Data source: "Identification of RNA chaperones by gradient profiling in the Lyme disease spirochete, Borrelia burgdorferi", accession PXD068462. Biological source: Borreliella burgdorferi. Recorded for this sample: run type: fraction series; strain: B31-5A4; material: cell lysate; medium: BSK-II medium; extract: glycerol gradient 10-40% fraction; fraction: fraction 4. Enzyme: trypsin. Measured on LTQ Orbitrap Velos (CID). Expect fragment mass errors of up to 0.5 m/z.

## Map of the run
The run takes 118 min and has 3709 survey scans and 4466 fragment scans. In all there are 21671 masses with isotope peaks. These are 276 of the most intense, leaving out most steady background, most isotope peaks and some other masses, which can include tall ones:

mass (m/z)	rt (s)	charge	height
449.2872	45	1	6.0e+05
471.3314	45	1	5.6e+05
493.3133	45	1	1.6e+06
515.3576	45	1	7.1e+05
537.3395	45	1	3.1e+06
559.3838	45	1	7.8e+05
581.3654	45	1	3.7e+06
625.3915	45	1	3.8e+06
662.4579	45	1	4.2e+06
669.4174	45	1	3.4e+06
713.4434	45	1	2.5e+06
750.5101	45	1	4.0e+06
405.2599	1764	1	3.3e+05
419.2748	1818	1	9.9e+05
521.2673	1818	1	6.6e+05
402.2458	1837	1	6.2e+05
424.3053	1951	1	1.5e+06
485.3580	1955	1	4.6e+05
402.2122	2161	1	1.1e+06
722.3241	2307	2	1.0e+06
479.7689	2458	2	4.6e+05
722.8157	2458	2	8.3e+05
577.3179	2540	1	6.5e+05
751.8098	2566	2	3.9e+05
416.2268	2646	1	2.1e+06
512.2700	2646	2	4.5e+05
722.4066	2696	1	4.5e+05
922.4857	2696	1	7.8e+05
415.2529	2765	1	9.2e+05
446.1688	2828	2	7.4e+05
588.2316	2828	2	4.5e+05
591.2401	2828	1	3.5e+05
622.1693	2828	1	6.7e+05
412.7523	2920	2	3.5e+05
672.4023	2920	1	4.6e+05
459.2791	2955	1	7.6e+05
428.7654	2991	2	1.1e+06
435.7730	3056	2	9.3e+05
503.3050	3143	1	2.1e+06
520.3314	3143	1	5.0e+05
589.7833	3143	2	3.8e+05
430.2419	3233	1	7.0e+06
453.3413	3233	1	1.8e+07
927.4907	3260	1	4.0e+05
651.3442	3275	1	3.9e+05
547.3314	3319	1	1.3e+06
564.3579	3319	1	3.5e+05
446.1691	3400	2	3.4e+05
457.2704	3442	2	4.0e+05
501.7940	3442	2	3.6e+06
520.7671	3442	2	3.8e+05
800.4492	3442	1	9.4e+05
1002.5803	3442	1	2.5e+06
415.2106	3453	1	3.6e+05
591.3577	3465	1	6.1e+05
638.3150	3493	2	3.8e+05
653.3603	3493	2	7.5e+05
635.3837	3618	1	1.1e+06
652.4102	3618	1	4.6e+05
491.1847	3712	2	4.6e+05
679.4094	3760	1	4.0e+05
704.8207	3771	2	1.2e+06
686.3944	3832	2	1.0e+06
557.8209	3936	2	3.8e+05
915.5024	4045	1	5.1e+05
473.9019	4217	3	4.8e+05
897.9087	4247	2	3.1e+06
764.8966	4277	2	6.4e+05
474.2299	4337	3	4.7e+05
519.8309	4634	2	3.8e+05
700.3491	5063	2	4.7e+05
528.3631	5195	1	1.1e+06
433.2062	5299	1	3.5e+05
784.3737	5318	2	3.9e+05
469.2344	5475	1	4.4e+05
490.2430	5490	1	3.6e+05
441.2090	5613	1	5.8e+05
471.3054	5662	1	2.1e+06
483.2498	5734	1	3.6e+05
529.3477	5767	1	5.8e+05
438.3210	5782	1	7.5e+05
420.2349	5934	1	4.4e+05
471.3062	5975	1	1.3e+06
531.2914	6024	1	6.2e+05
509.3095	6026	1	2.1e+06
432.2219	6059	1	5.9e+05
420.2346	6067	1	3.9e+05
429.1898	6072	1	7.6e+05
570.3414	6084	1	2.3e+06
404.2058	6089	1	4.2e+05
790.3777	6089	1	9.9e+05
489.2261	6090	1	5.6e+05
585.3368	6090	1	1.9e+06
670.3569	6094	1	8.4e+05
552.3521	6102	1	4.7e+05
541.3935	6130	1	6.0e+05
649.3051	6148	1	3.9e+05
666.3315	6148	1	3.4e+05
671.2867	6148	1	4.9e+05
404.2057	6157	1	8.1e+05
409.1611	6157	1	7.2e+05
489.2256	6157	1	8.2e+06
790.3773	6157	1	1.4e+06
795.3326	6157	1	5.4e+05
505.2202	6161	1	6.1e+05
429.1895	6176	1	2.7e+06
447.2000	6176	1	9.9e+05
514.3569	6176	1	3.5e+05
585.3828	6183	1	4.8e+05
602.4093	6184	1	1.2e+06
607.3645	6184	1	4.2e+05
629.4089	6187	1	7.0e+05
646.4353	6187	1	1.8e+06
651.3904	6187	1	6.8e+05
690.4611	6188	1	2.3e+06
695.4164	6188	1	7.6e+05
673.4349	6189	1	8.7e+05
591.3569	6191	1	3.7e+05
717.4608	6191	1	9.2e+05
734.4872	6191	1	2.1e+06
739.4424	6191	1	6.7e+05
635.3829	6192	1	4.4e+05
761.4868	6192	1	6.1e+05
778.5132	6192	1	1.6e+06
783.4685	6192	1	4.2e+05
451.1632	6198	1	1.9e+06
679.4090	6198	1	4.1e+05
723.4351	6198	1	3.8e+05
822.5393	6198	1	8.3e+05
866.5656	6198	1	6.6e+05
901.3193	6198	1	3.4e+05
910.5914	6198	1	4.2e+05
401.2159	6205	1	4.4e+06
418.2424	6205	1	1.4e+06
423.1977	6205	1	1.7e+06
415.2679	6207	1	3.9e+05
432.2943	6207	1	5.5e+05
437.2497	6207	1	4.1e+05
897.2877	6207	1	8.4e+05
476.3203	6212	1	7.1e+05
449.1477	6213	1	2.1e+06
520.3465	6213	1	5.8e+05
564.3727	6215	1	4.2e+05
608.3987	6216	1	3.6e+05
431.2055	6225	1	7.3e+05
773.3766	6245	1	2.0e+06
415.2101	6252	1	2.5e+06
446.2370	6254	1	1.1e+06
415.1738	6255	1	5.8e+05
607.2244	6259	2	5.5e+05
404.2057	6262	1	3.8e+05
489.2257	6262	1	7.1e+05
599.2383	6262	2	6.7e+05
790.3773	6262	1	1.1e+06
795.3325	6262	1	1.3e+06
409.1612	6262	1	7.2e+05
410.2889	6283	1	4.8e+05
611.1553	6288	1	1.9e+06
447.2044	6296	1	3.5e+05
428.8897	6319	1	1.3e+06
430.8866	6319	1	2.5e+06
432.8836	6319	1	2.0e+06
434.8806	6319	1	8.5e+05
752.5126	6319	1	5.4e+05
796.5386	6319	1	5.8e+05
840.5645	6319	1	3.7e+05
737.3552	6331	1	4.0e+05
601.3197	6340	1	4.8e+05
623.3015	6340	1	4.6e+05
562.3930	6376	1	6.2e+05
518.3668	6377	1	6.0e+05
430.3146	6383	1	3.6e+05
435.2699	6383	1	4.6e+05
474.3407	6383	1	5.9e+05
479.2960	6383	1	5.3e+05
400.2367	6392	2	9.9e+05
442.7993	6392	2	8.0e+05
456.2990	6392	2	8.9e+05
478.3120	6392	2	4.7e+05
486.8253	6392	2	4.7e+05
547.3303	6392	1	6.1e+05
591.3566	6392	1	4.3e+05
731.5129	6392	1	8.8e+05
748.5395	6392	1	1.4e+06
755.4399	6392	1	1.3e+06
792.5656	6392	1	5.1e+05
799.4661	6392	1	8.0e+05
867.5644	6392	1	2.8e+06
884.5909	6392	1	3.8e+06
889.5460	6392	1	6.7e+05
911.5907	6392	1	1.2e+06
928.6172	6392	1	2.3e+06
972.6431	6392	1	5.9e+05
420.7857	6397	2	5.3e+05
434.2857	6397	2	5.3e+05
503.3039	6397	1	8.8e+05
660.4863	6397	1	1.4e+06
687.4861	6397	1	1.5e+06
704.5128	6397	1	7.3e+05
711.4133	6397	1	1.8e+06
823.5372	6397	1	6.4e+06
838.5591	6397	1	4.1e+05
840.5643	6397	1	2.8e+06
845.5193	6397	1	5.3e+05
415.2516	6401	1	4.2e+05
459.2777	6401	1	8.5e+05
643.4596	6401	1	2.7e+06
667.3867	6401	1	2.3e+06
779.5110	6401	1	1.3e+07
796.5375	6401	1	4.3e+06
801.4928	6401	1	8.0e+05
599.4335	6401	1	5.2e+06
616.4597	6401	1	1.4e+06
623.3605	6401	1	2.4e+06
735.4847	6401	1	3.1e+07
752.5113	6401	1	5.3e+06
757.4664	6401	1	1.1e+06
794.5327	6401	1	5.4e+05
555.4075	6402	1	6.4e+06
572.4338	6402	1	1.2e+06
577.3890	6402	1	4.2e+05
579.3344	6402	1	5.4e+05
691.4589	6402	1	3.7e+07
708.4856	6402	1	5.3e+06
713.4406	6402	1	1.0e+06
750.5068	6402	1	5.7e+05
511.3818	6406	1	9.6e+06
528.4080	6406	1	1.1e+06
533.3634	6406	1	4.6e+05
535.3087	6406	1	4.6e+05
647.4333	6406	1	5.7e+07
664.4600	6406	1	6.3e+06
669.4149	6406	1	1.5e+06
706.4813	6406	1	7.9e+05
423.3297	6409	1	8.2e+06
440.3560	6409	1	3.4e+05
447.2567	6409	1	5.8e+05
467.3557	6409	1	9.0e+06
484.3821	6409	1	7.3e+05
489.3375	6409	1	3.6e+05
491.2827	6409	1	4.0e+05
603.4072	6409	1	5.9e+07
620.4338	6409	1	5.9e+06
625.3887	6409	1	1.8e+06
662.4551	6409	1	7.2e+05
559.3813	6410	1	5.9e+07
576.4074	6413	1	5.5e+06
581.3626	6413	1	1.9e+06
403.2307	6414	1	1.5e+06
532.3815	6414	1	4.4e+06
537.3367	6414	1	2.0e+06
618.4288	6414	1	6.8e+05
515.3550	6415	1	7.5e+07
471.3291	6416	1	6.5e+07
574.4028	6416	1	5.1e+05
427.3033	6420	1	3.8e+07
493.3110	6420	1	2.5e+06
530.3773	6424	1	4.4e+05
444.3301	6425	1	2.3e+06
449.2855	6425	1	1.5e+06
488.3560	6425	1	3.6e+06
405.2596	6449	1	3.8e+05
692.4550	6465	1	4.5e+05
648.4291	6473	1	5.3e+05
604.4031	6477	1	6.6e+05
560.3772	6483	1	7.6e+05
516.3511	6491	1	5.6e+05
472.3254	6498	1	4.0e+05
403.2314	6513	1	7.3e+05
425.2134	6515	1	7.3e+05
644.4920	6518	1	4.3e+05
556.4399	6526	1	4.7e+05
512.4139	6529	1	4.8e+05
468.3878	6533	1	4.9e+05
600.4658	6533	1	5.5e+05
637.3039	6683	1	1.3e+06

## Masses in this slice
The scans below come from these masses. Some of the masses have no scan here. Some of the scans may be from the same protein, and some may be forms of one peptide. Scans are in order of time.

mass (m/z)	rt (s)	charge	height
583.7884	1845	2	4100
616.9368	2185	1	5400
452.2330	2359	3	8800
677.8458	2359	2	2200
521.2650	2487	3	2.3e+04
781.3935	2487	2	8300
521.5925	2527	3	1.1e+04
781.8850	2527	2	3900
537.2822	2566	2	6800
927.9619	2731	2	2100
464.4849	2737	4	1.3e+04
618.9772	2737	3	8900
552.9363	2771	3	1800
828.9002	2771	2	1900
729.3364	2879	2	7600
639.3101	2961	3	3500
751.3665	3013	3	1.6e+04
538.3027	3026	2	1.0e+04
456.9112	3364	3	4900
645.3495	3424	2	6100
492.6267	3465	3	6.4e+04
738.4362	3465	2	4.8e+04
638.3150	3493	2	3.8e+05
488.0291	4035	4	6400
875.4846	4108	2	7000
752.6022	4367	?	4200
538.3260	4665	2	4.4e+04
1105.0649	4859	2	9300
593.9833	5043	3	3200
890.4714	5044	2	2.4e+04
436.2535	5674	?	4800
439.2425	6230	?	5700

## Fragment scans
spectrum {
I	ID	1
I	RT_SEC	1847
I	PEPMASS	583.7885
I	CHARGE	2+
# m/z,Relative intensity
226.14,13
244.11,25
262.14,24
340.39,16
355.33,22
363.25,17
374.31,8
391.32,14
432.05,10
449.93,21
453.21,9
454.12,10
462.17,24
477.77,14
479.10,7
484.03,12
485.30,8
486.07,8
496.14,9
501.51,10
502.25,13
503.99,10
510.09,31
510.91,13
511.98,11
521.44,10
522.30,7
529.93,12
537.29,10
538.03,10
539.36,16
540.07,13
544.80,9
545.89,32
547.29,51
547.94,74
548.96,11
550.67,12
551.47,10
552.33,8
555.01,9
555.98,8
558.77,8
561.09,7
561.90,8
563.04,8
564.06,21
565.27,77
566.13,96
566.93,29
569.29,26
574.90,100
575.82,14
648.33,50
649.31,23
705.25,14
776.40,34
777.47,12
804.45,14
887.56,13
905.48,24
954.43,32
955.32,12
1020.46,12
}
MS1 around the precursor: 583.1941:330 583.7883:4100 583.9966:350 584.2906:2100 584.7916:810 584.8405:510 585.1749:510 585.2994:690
Peaks accounted for:
- 244.11: b2-H2O
- 262.14: b2
- 363.25: y3
- 391.32: b3
- 453.21: y8 2+
- 462.17: y4
- 502.25: b4-NH3
- 574.90: precursor-H2O 2+
- 648.33: y6
- 649.31: y6 isotope
- 705.25: b6
- 776.40: y7
- 777.47: y7 isotope
- 804.45: b7
- 905.48: y8
- 1020.46: b9
Peptide call: FNEKGEVSEK 0.98

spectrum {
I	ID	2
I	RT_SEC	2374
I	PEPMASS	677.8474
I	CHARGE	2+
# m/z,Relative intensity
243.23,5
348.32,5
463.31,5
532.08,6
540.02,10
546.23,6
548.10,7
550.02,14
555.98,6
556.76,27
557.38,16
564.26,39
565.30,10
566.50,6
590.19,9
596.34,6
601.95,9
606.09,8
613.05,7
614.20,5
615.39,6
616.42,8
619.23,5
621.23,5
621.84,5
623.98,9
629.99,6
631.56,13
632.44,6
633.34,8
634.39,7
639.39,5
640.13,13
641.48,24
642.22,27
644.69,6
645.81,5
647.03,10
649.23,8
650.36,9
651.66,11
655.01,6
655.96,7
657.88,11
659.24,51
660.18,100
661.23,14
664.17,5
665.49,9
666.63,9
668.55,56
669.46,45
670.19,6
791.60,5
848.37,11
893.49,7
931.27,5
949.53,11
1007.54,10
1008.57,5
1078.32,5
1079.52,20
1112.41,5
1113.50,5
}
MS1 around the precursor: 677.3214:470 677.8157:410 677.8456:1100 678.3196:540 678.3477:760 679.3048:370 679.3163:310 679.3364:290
Peaks accounted for:
- 243.23: b2
- 348.32: y4
- 463.31: y5
- 546.23: b5-H2O
- 556.76: y11 2+
- 564.26: b5
- 565.30: b5 isotope
- 659.24: b6-H2O
- 668.55: precursor-H2O 2+
- 848.37: y9
- 949.53: y10
- 1007.54: b9
- 1008.57: b9 isotope
Peptide call: LEYTGIKSDGSGK 0.99

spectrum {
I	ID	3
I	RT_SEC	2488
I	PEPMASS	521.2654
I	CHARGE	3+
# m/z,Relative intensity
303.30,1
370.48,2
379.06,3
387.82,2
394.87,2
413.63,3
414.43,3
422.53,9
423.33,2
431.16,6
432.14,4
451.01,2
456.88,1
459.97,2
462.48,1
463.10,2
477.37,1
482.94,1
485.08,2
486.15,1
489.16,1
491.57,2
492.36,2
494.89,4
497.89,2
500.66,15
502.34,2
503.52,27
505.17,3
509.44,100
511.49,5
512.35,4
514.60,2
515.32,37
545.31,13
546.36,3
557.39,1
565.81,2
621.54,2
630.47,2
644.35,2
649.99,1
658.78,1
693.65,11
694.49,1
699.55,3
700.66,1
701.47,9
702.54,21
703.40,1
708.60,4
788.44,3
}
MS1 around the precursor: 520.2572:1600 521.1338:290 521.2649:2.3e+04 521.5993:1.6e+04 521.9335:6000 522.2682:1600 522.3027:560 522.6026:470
Peaks accounted for:
- 387.82: b8 2+
- 431.16: b9 2+
- 500.66: b11-H2O 2+ or b11-NH3 2+
- 509.44: b11 2+
- 515.32: precursor-H2O 3+
- 545.31: y5
- 546.36: y5 isotope
- 693.65: y14-H2O 2+ or y14-NH3 2+
- 701.47: y7
- 702.54: y14 2+
- 708.60: b15 2+
- 788.44: y8
Peptide call: GTSDKNNGSGVLEGVK 0.99

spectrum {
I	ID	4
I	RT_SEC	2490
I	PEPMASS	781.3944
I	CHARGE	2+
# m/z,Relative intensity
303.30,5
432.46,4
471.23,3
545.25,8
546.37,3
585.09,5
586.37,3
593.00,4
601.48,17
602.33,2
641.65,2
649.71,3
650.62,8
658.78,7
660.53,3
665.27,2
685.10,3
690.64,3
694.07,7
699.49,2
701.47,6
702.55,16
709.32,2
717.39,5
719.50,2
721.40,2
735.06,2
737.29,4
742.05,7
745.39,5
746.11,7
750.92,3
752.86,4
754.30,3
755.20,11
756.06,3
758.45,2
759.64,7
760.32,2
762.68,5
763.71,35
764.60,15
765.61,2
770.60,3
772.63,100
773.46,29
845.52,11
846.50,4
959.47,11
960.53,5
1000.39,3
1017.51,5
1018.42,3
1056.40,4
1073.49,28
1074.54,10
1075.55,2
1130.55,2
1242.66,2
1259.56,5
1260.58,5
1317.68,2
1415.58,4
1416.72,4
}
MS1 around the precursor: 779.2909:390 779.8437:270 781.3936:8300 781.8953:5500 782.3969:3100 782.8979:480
Same neutral mass as scan 3, in a different charge state and at about the same time. Shared peaks include that scan's y5, y7 and y14 2+.
Peaks accounted for:
- 303.30: y3
- 471.23: b5-H2O
- 545.25: y5
- 546.37: y5 isotope
- 586.37: b6-NH3
- 601.48: y12 2+
- 701.47: y7
- 702.55: y14 2+
- 717.39: b7
- 772.63: precursor-H2O 2+
- 845.52: y9
- 846.50: y9 isotope
- 959.47: y10
- 960.53: y10 isotope
- 1000.39: b11-NH3
- 1017.51: b11
- 1018.42: b11 isotope
- 1073.49: y11
- 1074.54: y11 isotope
- 1130.55: b12
- 1242.66: b13-NH3
- 1259.56: b13
- 1415.58: b15
- 1416.72: b15 isotope
Peptide call: GTSDKNNGSGVLEGVK 0.99

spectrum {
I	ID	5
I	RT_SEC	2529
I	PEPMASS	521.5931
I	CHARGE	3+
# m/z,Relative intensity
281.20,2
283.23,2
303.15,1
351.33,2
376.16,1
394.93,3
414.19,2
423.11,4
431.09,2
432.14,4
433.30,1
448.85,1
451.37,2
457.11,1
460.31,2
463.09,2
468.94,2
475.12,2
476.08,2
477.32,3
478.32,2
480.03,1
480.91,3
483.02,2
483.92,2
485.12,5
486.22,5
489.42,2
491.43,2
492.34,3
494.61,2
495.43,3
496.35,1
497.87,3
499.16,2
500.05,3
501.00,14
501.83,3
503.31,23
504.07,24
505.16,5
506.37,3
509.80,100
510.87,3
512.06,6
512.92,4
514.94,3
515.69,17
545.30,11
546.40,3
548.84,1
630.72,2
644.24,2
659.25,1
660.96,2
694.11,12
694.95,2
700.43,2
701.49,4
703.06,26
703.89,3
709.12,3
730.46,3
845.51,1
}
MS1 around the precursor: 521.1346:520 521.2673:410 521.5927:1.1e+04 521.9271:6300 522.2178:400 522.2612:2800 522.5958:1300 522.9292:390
Compared with scan 3, this peptide measures about 0.98 Da heavier. The peaks in common include scan 3's b11 2+, y5 and y7.
Peaks accounted for:
- 394.93: y8 2+
- 460.31: b10 2+
- 480.91: y10 2+
- 509.80: b11 2+
- 515.69: precursor-H2O 3+
- 545.30: y5
- 546.40: y5 isotope
- 694.11: y14-H2O 2+
- 701.49: y7
- 703.06: y14 2+
Peptide call: GTSDKNN[Deamidated]GSGVLEGVK 0.85; GTSDKN[Deamidated]NGSGVLEGVK 0.15
Localization is not certain.

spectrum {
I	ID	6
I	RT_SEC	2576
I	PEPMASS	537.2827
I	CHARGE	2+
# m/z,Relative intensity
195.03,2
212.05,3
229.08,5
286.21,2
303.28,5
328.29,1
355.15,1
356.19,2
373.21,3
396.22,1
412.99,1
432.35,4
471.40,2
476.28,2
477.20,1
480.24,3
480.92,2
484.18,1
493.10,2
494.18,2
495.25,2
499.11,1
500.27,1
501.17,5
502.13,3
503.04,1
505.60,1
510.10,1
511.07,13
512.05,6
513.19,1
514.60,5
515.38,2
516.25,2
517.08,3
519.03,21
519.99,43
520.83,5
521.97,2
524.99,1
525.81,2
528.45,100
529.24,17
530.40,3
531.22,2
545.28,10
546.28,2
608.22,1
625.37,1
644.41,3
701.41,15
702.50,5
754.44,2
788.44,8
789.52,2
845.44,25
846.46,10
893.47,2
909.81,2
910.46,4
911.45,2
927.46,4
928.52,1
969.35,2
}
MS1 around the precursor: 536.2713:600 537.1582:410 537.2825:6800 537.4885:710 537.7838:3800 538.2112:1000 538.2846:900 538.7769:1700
Relative to scan 4, the neutral mass is about 488.22 Da lighter. Shared peaks include scan 4's y3, y5, y7 and y9. Moved by the same mass: that scan's b7 to 229.08 (b2 here), b15 to 927.46 (b10 here).
Peaks accounted for:
- 212.05: b2-NH3
- 229.08: b2
- 303.28: y3
- 373.21: b4
- 432.35: y4
- 480.24: y10 2+
- 501.17: a6
- 528.45: precursor-H2O 2+
- 545.28: y5
- 546.28: y5 isotope
- 644.41: y6
- 701.41: y7
- 702.50: y7 isotope
- 788.44: y8
- 789.52: y8 isotope
- 845.44: y9
- 846.46: y9 isotope
- 910.46: b10-NH3
- 911.45: b10-NH3 isotope
- 927.46: b10
- 928.52: b10 isotope
Peptide call: NNGSGVLEGVK 0.99

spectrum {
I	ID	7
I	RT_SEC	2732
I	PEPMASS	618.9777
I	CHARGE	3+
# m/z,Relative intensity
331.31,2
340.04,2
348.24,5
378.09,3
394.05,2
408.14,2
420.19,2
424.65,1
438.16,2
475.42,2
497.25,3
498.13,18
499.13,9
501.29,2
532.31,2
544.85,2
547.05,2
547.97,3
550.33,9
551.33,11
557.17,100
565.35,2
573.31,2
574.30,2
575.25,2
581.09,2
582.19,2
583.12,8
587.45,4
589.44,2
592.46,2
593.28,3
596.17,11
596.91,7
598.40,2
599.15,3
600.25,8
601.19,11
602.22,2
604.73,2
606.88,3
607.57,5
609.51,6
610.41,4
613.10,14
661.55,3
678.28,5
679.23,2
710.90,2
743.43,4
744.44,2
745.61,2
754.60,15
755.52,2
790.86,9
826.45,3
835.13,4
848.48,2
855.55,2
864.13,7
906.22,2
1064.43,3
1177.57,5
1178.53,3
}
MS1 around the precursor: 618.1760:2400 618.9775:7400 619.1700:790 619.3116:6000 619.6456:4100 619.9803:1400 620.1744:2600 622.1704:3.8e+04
Compared with scan 2, this peptide measures about 500.23 Da heavier. Shared peaks include that scan's y4 and y9. Shifted by that mass: scan 2's b2 to 743.43 (b7 here).
Peaks accounted for:
- 348.24: y4
- 475.42: y10 2+
- 501.29: b5
- 550.33: y6
- 551.33: b16 3+ or y16-H2O 3+
- 557.17: y11 2+ or y16 3+
- 743.43: b7
- 744.44: b7 isotope
- 754.60: b14 2+
- 835.13: y16 2+
- 848.48: y9
- 1177.57: b11
- 1178.53: b11 isotope
Peptide call: ADGTRLEYTGIKSDGSGK 0.99

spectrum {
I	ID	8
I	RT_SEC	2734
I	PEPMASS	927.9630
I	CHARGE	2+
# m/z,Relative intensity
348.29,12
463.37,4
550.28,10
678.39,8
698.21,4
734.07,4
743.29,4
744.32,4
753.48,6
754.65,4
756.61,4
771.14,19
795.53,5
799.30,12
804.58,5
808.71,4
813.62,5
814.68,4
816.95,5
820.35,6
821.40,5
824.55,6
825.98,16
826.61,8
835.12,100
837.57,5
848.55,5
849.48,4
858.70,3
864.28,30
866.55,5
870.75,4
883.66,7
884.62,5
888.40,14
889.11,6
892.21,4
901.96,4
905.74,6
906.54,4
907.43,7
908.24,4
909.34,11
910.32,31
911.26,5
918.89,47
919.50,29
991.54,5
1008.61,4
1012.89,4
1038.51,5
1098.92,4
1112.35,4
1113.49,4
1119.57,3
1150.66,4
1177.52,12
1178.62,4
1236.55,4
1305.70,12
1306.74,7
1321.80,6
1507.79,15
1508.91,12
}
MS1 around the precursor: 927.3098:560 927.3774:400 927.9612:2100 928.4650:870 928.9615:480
The same neutral mass as scan 7, at another charge and at about the same time. Shared peaks include that scan's b7, b11, y4, y6, y9 and y16 2+.
Peaks accounted for:
- 348.29: y4
- 463.37: y5
- 550.28: y6
- 678.39: y7
- 743.29: b7
- 825.98: y16-H2O 2+
- 835.12: y16 2+
- 848.55: y9
- 888.40: b8-H2O
- 918.89: precursor-H2O 2+
- 1177.52: b11
- 1178.62: b11 isotope
- 1305.70: b12
- 1306.74: b12 isotope
- 1507.79: b14
- 1508.91: b14 isotope
Peptide call: ADGTRLEYTGIKSDGSGK 0.99

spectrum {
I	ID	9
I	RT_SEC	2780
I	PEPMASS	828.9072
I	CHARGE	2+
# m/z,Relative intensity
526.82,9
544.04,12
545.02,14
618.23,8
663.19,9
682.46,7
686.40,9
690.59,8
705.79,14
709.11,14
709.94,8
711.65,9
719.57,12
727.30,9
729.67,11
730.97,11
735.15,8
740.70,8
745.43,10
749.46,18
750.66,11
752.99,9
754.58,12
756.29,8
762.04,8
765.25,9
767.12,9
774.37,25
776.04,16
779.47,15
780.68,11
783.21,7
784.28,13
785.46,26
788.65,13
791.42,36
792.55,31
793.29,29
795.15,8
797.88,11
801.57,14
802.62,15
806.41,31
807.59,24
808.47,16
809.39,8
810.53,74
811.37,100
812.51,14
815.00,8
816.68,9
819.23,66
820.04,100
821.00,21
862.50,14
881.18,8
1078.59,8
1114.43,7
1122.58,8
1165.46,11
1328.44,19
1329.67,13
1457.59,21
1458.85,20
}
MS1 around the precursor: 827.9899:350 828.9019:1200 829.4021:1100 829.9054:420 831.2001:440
Peaks accounted for:
- 749.46: y7
- 795.15: b7
- 820.04: precursor-H2O 2+
- 862.50: y8
- 1078.59: y10
- 1122.58: b10
- 1165.46: y11
- 1328.44: y12
- 1457.59: y13
Peptide call: AKEYSSEITIESDGK 0.90

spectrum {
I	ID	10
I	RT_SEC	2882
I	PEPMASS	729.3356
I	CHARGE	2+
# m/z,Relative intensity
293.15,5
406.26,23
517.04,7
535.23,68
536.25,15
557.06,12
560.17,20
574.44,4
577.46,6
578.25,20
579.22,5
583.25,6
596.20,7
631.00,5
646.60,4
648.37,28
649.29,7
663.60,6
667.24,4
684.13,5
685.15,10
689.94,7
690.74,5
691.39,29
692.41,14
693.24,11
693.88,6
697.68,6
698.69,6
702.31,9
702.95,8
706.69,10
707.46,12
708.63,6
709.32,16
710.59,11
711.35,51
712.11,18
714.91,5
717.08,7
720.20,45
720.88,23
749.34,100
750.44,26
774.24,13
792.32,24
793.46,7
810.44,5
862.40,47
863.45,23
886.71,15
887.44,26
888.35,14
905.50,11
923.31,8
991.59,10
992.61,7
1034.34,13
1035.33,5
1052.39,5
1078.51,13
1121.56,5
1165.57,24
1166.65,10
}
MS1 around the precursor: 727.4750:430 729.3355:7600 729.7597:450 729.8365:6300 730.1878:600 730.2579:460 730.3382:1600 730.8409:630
Relative to scan 9, the neutral mass is about 199.14 Da lighter. The peaks in common include that scan's y7, y8, y10 and y11. Shifted by that mass: scan 9's b7 to 596.20 (b5 here), b10 to 923.31 (b8 here).
Peaks accounted for:
- 293.15: b2
- 406.26: y4
- 535.23: y5
- 536.25: y5 isotope
- 578.25: b5-H2O
- 583.25: y11 2+
- 596.20: b5
- 648.37: y6
- 649.29: y6 isotope
- 691.39: b6-H2O
- 692.41: b6-H2O isotope
- 709.32: b6
- 720.20: precursor-H2O 2+
- 749.34: y7
- 750.44: y7 isotope
- 792.32: b7-H2O
- 793.46: b7-H2O isotope
- 810.44: b7
- 862.40: y8
- 863.45: y8 isotope
- 905.50: b8-H2O
- 923.31: b8
- 991.59: y9
- 992.61: y9 isotope
- 1052.39: b9
- 1078.51: y10
- 1121.56: b10-H2O
- 1165.57: y11
- 1166.65: y11 isotope
Peptide call: EYSSEITIESDGK 0.99

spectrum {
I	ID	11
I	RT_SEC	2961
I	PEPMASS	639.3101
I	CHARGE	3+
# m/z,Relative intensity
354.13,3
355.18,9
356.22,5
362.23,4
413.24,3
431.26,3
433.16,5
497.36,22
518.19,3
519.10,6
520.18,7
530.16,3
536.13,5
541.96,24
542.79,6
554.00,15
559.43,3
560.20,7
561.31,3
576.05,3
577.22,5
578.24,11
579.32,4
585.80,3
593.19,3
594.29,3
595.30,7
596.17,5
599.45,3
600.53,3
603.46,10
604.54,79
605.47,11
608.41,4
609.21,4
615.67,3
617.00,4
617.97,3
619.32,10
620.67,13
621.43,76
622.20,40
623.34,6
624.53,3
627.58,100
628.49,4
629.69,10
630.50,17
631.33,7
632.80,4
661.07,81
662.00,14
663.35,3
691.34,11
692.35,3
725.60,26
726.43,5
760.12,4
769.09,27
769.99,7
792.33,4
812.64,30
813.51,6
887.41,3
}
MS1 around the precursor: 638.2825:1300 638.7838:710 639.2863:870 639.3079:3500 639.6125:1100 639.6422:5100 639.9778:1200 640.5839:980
Peaks accounted for:
- 355.18: b6 2+
- 497.36: y10 2+
- 541.96: y16 3+
- 554.00: y11 2+
- 578.24: b5-H2O
- 579.32: b5-H2O isotope
- 604.54: y12 2+
- 627.58: b11 2+
- 661.07: y13 2+
- 691.34: b6-H2O
- 692.35: b6-H2O isotope
- 725.60: y14 2+
- 769.09: y15 2+
- 812.64: y16 2+
Peptide call: EYSSEITIESDGKSVSGK 0.99

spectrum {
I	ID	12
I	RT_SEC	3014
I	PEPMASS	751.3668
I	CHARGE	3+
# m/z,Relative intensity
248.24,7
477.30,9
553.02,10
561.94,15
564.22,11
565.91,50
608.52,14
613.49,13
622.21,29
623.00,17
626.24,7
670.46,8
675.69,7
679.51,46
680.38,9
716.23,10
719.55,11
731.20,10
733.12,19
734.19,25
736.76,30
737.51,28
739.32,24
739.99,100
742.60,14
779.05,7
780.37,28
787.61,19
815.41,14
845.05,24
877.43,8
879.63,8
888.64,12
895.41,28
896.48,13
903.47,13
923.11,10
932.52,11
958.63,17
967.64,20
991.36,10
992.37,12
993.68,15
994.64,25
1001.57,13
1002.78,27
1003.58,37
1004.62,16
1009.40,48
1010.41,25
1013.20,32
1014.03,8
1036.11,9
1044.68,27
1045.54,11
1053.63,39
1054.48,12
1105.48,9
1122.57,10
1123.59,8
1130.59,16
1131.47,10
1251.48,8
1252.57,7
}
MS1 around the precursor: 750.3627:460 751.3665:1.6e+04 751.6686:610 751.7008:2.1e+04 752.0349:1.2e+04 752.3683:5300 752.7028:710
Peaks accounted for:
- 248.24: y2
- 477.30: y5
- 561.94: y11 2+
- 564.22: y6
- 565.91: b11 2+
- 613.49: b12-H2O 2+
- 622.21: b12 2+
- 626.24: y12 2+
- 670.46: b13-H2O 2+
- 679.51: b13 2+
- 716.23: b7
- 719.55: y14 2+
- 736.76: b14 2+
- 780.37: y8
- 787.61: b15 2+
- 815.41: b8
- 845.05: b16 2+
- 877.43: y9-H2O
- 879.63: b17-H2O 2+
- 888.64: b17 2+
- 895.41: y9
- 896.48: y9 isotope
- 923.11: b18-H2O 2+
- 958.63: b19-H2O 2+
- 967.64: b19 2+
- 1001.57: b10
- 1009.40: y10
- 1010.41: y10 isotope
- 1013.20: y20 2+
- 1044.68: b21-H2O 2+
- 1053.63: b21 2+
- 1105.48: y11-NH3
- 1122.57: y11
- 1123.59: y11 isotope
- 1130.59: b11
- 1131.47: b11 isotope
- 1251.48: y12
- 1252.57: y12 isotope
Peptide call: NISKSGEVSVELNDTDSSAATK 0.99

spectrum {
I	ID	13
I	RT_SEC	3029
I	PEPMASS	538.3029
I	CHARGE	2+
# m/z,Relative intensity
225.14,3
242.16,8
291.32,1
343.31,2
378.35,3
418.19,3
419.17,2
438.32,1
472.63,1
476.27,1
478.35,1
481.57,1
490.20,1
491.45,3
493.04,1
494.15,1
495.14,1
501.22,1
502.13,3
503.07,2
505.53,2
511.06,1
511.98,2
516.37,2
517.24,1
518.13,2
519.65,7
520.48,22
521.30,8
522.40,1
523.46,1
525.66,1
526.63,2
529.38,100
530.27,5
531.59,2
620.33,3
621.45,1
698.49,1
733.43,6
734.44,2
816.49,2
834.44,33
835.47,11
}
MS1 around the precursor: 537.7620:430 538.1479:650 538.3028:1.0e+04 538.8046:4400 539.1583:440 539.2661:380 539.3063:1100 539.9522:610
Peaks accounted for:
- 225.14: b2-NH3
- 242.16: b2
- 378.35: y4
- 491.45: y5
- 529.38: precursor-H2O 2+
- 620.33: y6
- 621.45: y6 isotope
- 733.43: y7
- 734.44: y7 isotope
- 834.44: y8
- 835.47: y8 isotope
Peptide call: LQTLELSSGK 0.98

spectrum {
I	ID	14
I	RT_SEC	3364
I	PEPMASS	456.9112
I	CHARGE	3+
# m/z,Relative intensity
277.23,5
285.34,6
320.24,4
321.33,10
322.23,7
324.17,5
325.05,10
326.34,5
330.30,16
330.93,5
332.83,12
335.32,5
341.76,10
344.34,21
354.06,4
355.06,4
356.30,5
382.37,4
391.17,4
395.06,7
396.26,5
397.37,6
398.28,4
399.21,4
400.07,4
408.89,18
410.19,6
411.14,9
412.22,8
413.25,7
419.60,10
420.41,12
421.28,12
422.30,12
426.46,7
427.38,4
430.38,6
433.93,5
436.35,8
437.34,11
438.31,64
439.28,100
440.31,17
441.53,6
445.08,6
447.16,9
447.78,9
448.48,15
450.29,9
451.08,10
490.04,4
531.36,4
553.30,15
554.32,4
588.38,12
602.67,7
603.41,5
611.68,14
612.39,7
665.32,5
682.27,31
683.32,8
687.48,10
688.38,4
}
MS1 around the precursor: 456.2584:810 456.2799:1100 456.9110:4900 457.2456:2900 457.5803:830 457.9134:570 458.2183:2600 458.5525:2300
Peaks accounted for:
- 341.76: y5 2+
- 344.34: b7 2+
- 408.89: b8 2+
- 422.30: y3
- 430.38: b4
- 451.08: precursor-H2O 3+
- 531.36: b5
- 553.30: y4
- 554.32: y4 isotope
- 588.38: b6
- 682.27: y5
- 683.32: y5 isotope
- 687.48: b7
- 688.38: b7 isotope
Peptide call: KTTVTGVEMFQK 0.99

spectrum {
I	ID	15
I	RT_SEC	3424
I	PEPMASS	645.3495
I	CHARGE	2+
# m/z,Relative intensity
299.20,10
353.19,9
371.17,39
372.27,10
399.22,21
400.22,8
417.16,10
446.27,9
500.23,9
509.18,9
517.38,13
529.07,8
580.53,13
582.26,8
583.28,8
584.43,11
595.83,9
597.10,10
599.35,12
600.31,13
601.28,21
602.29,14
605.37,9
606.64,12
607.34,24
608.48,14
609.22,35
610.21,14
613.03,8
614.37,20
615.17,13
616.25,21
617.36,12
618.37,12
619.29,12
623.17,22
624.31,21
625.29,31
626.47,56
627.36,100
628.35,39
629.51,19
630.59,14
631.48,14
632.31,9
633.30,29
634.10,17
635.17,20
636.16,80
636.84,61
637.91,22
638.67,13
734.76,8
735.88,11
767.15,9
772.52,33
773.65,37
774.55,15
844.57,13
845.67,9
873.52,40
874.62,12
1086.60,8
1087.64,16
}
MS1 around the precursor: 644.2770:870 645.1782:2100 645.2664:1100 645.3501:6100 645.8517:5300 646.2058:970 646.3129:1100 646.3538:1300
Peaks accounted for:
- 399.22: b4-H2O
- 417.16: b4
- 446.27: y4
- 500.23: b5-H2O
- 517.38: y5
- 599.35: y6-NH3
- 636.16: precursor-H2O 2+
- 772.52: y8
- 844.57: b9
- 845.67: b9 isotope
- 873.52: y9
- 874.62: y9 isotope
- 1086.60: b11
- 1087.64: y11
Peptide call: TTDVTGVVALEGK 0.98

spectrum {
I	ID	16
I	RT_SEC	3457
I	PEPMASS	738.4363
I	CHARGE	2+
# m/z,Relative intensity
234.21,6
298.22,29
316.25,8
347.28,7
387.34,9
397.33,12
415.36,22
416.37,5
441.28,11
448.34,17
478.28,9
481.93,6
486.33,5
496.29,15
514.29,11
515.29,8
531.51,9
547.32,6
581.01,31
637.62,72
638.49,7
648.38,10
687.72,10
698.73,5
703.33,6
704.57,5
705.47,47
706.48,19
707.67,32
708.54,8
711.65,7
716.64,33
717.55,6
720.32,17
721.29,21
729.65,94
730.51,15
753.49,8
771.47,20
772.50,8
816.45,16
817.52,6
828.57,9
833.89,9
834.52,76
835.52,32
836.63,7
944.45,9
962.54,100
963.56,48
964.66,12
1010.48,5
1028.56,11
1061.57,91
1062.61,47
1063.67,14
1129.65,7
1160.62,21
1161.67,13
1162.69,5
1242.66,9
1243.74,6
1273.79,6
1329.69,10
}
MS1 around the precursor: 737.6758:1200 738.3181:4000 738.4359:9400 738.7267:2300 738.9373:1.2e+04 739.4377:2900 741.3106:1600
Peaks accounted for:
- 234.21: y2
- 298.22: b3-H2O
- 316.25: b3
- 347.28: y3
- 387.34: a4
- 397.33: b4-H2O
- 415.36: b4
- 416.37: b4 isotope
- 448.34: y4
- 481.93: y9 2+
- 486.33: a5
- 496.29: b5-H2O
- 514.29: b5
- 531.51: y10 2+
- 547.32: y5
- 581.01: y11 2+
- 637.62: y12 2+
- 648.38: y6
- 705.47: y7
- 706.48: y7 isotope
- 729.65: precursor-H2O 2+
- 753.49: b7-H2O
- 771.47: b7
- 772.50: b7 isotope
- 816.45: y8-H2O
- 828.57: b8
- 834.52: y8
- 835.52: y8 isotope
- 962.54: y9
- 963.56: y9 isotope
- 1010.48: b10-H2O
- 1028.56: b10
- 1061.57: y10
- 1062.61: y10 isotope
- 1129.65: b11
- 1160.62: y11
- 1161.67: y11 isotope
- 1242.66: b12
- 1243.74: b12 isotope
- 1273.79: y12
- 1329.69: b13
Peptide call: TTLVVKEGTVTLSK 0.99

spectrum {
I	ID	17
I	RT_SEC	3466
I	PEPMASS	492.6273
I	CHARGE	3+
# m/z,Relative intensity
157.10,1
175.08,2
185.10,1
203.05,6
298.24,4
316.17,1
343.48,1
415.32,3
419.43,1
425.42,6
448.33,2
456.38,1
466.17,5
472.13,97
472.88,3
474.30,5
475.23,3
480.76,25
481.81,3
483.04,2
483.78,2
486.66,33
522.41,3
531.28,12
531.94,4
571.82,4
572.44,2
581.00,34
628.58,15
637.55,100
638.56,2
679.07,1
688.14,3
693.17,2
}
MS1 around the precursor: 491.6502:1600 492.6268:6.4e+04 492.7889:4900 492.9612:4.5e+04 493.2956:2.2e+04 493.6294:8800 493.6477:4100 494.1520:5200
Same neutral mass as scan 16, at another charge and at about the same time. Recurring here: that scan's b4, y4, y10 2+, y11 2+ and y12 2+.
Peaks accounted for:
- 175.08: a2
- 203.05: b2
- 298.24: b3-H2O
- 415.32: b4
- 425.42: y12 3+
- 448.33: y4
- 486.66: precursor-H2O 3+
- 522.41: y10-H2O 2+
- 531.28: y10 2+
- 581.00: y11 2+
- 628.58: y12-H2O 2+
- 637.55: y12 2+
- 688.14: y13 2+
Peptide call: TTLVVKEGTVTLSK 0.90

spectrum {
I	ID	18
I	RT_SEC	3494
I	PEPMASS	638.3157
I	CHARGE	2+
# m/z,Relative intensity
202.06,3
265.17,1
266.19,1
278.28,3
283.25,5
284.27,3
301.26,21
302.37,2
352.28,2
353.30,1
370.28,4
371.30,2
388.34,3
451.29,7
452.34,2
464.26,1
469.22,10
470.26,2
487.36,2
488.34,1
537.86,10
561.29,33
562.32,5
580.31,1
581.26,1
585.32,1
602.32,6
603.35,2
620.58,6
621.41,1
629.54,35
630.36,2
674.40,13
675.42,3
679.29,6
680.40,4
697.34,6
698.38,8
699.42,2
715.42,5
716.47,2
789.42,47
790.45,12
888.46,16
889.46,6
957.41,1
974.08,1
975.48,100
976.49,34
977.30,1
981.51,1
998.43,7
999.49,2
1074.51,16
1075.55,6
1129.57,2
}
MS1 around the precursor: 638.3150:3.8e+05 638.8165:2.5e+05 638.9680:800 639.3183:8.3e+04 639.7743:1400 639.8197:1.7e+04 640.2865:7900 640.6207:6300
Peaks accounted for:
- 202.06: b2
- 278.28: y2
- 283.25: b3-H2O
- 301.26: b3
- 370.28: b4-H2O
- 388.34: b4
- 464.26: y4
- 469.22: b5-H2O
- 487.36: b5
- 488.34: b5 isotope
- 537.86: y10 2+
- 561.29: y5
- 562.32: y5 isotope
- 602.32: b6
- 603.35: b6 isotope
- 629.54: precursor-H2O 2+
- 674.40: y6
- 675.42: y6 isotope
- 697.34: b7-H2O
- 698.38: b7-NH3
- 699.42: b7-NH3 isotope
- 715.42: b7
- 716.47: b7 isotope
- 789.42: y7
- 790.45: y7 isotope
- 888.46: y8
- 889.46: y8 isotope
- 975.48: y9
- 976.49: y9 isotope
- 998.43: b10
- 999.49: b10 isotope
- 1074.51: y10
- 1075.55: y10 isotope
- 1129.57: b11
Peptide call: NSVSVDLPGEMK 0.99

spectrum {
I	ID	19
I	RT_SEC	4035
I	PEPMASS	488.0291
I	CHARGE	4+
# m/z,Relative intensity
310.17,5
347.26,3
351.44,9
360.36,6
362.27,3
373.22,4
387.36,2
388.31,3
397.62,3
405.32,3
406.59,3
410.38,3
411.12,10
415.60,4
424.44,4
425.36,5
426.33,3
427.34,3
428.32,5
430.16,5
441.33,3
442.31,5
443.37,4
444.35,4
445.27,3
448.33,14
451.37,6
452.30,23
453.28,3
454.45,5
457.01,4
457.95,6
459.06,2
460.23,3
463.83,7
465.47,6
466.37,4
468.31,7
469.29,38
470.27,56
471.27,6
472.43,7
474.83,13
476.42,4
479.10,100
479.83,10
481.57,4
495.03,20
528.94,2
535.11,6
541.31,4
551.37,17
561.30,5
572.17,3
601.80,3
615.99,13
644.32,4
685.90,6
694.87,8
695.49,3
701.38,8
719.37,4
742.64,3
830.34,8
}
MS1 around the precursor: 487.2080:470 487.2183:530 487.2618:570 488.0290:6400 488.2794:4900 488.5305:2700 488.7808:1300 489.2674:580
Peaks accounted for:
- 347.26: y3
- 411.12: b11 3+ or b4-NH3
- 428.32: b4
- 448.33: y4
- 470.27: y13 3+
- 495.03: b9 2+
- 541.31: b5
- 551.37: b10 2+
- 561.30: y5
- 615.99: b11 2+
- 701.38: y7-H2O
- 719.37: y7
- 830.34: y8-H2O
Peptide call: AKEVLKGYVLEGTLTAEK 0.99

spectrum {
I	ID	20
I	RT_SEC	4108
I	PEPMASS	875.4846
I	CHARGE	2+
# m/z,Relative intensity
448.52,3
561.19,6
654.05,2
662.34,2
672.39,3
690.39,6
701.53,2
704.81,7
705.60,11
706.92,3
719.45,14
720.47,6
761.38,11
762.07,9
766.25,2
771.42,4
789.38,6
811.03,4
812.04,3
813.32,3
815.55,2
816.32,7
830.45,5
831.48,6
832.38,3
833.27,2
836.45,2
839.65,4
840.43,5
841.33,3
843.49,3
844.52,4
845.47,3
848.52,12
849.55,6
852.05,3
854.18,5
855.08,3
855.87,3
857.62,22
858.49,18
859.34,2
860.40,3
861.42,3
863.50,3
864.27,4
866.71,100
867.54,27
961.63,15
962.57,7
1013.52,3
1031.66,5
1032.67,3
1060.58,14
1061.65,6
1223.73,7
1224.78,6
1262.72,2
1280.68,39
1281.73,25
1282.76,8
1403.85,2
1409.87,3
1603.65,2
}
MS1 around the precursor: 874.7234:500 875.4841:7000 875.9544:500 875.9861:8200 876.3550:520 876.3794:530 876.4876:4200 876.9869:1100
Peaks accounted for:
- 561.19: y5
- 672.39: b6-H2O
- 690.39: b6
- 701.53: y7-H2O
- 719.45: y7
- 720.47: y7 isotope
- 761.38: a7 or y14 2+
- 771.42: b7-H2O
- 789.38: b7
- 811.03: y15 2+
- 830.45: y8-H2O
- 831.48: y8-NH3
- 832.38: y8-NH3 isotope
- 848.52: y8
- 849.55: y8 isotope
- 866.71: precursor-H2O 2+
- 961.63: y9
- 962.57: y9 isotope
- 1013.52: b9-H2O
- 1031.66: b9
- 1032.67: b9 isotope
- 1060.58: y10
- 1061.65: y10 isotope
- 1223.73: y11
- 1224.78: y11 isotope
- 1262.72: y12-H2O
- 1280.68: y12
- 1281.73: y12 isotope
- 1403.85: b13
Peptide call: EVLKGYVLEGTLTAEK 0.99

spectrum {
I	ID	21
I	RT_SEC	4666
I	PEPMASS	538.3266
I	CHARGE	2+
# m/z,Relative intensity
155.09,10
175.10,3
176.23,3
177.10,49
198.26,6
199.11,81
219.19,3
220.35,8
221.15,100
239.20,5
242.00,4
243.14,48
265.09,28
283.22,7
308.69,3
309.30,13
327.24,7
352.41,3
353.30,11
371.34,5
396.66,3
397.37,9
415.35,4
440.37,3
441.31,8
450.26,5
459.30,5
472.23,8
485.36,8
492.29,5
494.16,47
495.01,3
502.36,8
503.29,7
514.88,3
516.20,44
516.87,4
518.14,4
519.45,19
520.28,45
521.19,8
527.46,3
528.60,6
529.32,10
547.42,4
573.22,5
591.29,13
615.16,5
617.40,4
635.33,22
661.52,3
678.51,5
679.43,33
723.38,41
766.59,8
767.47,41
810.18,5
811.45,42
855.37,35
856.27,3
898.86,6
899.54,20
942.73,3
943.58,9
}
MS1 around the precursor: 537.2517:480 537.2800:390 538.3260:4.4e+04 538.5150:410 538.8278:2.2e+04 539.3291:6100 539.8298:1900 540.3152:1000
Peaks accounted for: nothing assigned
Peptide call: unknown

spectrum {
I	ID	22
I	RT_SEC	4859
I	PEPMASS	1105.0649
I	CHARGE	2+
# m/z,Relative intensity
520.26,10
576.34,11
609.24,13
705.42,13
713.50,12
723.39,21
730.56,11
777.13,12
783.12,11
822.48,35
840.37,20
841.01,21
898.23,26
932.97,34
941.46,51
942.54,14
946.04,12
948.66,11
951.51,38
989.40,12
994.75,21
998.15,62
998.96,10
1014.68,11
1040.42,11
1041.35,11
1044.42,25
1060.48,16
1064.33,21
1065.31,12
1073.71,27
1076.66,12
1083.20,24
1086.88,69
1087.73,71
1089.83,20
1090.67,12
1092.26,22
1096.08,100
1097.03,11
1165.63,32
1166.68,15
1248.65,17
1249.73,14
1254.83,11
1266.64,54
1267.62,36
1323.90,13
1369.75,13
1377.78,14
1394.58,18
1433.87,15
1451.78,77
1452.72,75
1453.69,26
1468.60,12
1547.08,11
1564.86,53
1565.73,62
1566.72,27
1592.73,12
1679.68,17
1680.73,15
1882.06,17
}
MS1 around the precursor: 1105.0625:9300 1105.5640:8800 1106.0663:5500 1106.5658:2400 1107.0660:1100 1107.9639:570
Peaks accounted for:
- 576.34: y5
- 705.42: y6-H2O
- 723.39: y6
- 783.12: y14 2+
- 822.48: y7
- 840.37: y15 2+
- 898.23: y16 2+
- 941.46: y17 2+
- 946.04: b17 2+
- 951.51: y8
- 998.15: y18 2+
- 1044.42: b10
- 1096.08: precursor-H2O 2+
- 1165.63: y10
- 1166.68: y10 isotope
- 1248.65: y11-H2O
- 1249.73: y11-H2O isotope
- 1266.64: y11
- 1267.62: y11 isotope
- 1369.75: b13-H2O
- 1451.78: y13
- 1452.72: y13 isotope
- 1564.86: y14
- 1565.73: y14 isotope
- 1882.06: y17
Peptide call: LTISDDLGQTTLEVFKEDGK 0.99

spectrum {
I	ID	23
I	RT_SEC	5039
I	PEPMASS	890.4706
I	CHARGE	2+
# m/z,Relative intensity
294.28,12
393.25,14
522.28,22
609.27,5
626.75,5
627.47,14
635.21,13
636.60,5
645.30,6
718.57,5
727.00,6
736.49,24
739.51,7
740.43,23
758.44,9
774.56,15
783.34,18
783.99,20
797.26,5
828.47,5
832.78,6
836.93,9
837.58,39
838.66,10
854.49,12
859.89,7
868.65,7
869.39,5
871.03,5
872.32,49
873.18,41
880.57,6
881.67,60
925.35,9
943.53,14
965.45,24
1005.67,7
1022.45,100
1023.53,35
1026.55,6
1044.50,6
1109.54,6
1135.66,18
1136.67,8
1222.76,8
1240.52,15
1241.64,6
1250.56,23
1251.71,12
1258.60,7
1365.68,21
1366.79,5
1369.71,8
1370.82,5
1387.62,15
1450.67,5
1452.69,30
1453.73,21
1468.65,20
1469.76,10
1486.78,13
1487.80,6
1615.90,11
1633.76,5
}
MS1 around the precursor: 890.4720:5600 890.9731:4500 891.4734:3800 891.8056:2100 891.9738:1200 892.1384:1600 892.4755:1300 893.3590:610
Compared with scan 22, the neutral mass is about 429.19 Da lighter. Shared peaks include scan 22's b10. Shifted by that mass: that scan's y6 to 294.28 (y2 here), y7 to 393.25 (y3 here), y8 to 522.28 (y4 here), y10 to 736.49 (y6 here), y11 to 837.58 (y7 here).
Peaks accounted for:
- 294.28: y2
- 393.25: y3
- 522.28: y4
- 627.47: b6-H2O
- 635.21: y5
- 645.30: b6
- 727.00: y13 2+
- 736.49: y6
- 740.43: b7-H2O
- 758.44: b7
- 774.56: y14-H2O 2+
- 783.34: y14 2+
- 797.26: b8-H2O
- 837.58: y7
- 838.66: y7 isotope
- 881.67: precursor-H2O 2+
- 925.35: b9-H2O
- 943.53: b9
- 965.45: y8
- 1005.67: y9-NH3
- 1022.45: y9
- 1023.53: y9 isotope
- 1026.55: b10-H2O
- 1044.50: b10
- 1135.66: y10
- 1136.67: y10 isotope
- 1240.52: b12-H2O
- 1250.56: y11
- 1251.71: y11 isotope
- 1258.60: b12
- 1365.68: y12
- 1366.79: y12 isotope
- 1369.71: b13-H2O
- 1370.82: b13-H2O isotope
- 1387.62: b13
- 1452.69: y13
- 1453.73: y13 isotope
- 1468.65: b14-H2O
- 1486.78: b14
- 1487.80: b14 isotope
- 1615.90: b15-H2O
- 1633.76: b15
Peptide call: LTISDDLGQTTLEVFK 0.99

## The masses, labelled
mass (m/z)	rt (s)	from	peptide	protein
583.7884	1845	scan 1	FNEKGEVSEK	ospA
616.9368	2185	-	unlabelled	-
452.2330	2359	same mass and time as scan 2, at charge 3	LEYTGIKSDGSGK	ospA
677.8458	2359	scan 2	LEYTGIKSDGSGK	ospA
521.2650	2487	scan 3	GTSDKNNGSGVLEGVK	ospA
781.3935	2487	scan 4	GTSDKNNGSGVLEGVK	ospA
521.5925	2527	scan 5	GTSDKNN[Deamidated]GSGVLEGVK (site uncertain)	ospA
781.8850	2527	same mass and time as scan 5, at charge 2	GTSDKNN[Deamidated]GSGVLEGVK (site uncertain)	ospA
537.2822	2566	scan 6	NNGSGVLEGVK	ospA
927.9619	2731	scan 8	ADGTRLEYTGIKSDGSGK	ospA
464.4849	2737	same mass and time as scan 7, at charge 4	ADGTRLEYTGIKSDGSGK	ospA
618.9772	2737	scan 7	ADGTRLEYTGIKSDGSGK	ospA
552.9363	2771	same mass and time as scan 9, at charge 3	AKEYSSEITIESDGK	ptsH
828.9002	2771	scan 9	AKEYSSEITIESDGK	ptsH
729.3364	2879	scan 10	EYSSEITIESDGK	ptsH
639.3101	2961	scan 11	EYSSEITIESDGKSVSGK	ptsH
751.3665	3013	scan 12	NISKSGEVSVELNDTDSSAATK	ospA
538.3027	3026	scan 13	LQTLELSSGK	ptsH
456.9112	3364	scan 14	KTTVTGVEMFQK	tuf
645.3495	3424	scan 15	TTDVTGVVALEGK	tuf
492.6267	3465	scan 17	TTLVVKEGTVTLSK	ospA
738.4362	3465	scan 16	TTLVVKEGTVTLSK	ospA
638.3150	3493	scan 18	NSVSVDLPGEMK	ospA
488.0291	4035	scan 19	AKEVLKGYVLEGTLTAEK	ospA
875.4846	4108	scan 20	EVLKGYVLEGTLTAEK	ospA
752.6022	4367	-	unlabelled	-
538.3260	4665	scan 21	unlabelled	-
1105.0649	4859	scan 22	LTISDDLGQTTLEVFKEDGK	ospA
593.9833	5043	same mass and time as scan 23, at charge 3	LTISDDLGQTTLEVFK	ospA
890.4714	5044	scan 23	LTISDDLGQTTLEVFK	ospA
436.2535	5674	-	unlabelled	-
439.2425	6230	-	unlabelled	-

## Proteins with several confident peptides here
- Scans 1, 2, 3, 4, 5, 6, 7, 8, 12, 16, 17, 18, 19, 20, 22 and 23: 12 peptides of Outer surface protein A (ospA, P0CL66). These scans cover residues 28-39, 65-80, 88-107, 126-135 and 140-211 of its 273 residues.
- Scans 9, 10, 11 and 13: 4 peptides of Phosphocarrier protein HPr (ptsH, O51507). These scans cover residues 26-45 and 50-59 of its 86 residues.
- Scans 14 and 15: 2 peptides of Elongation factor Tu (tuf, P50062). These scans cover residues 254-265 and 336-348 of its 394 residues.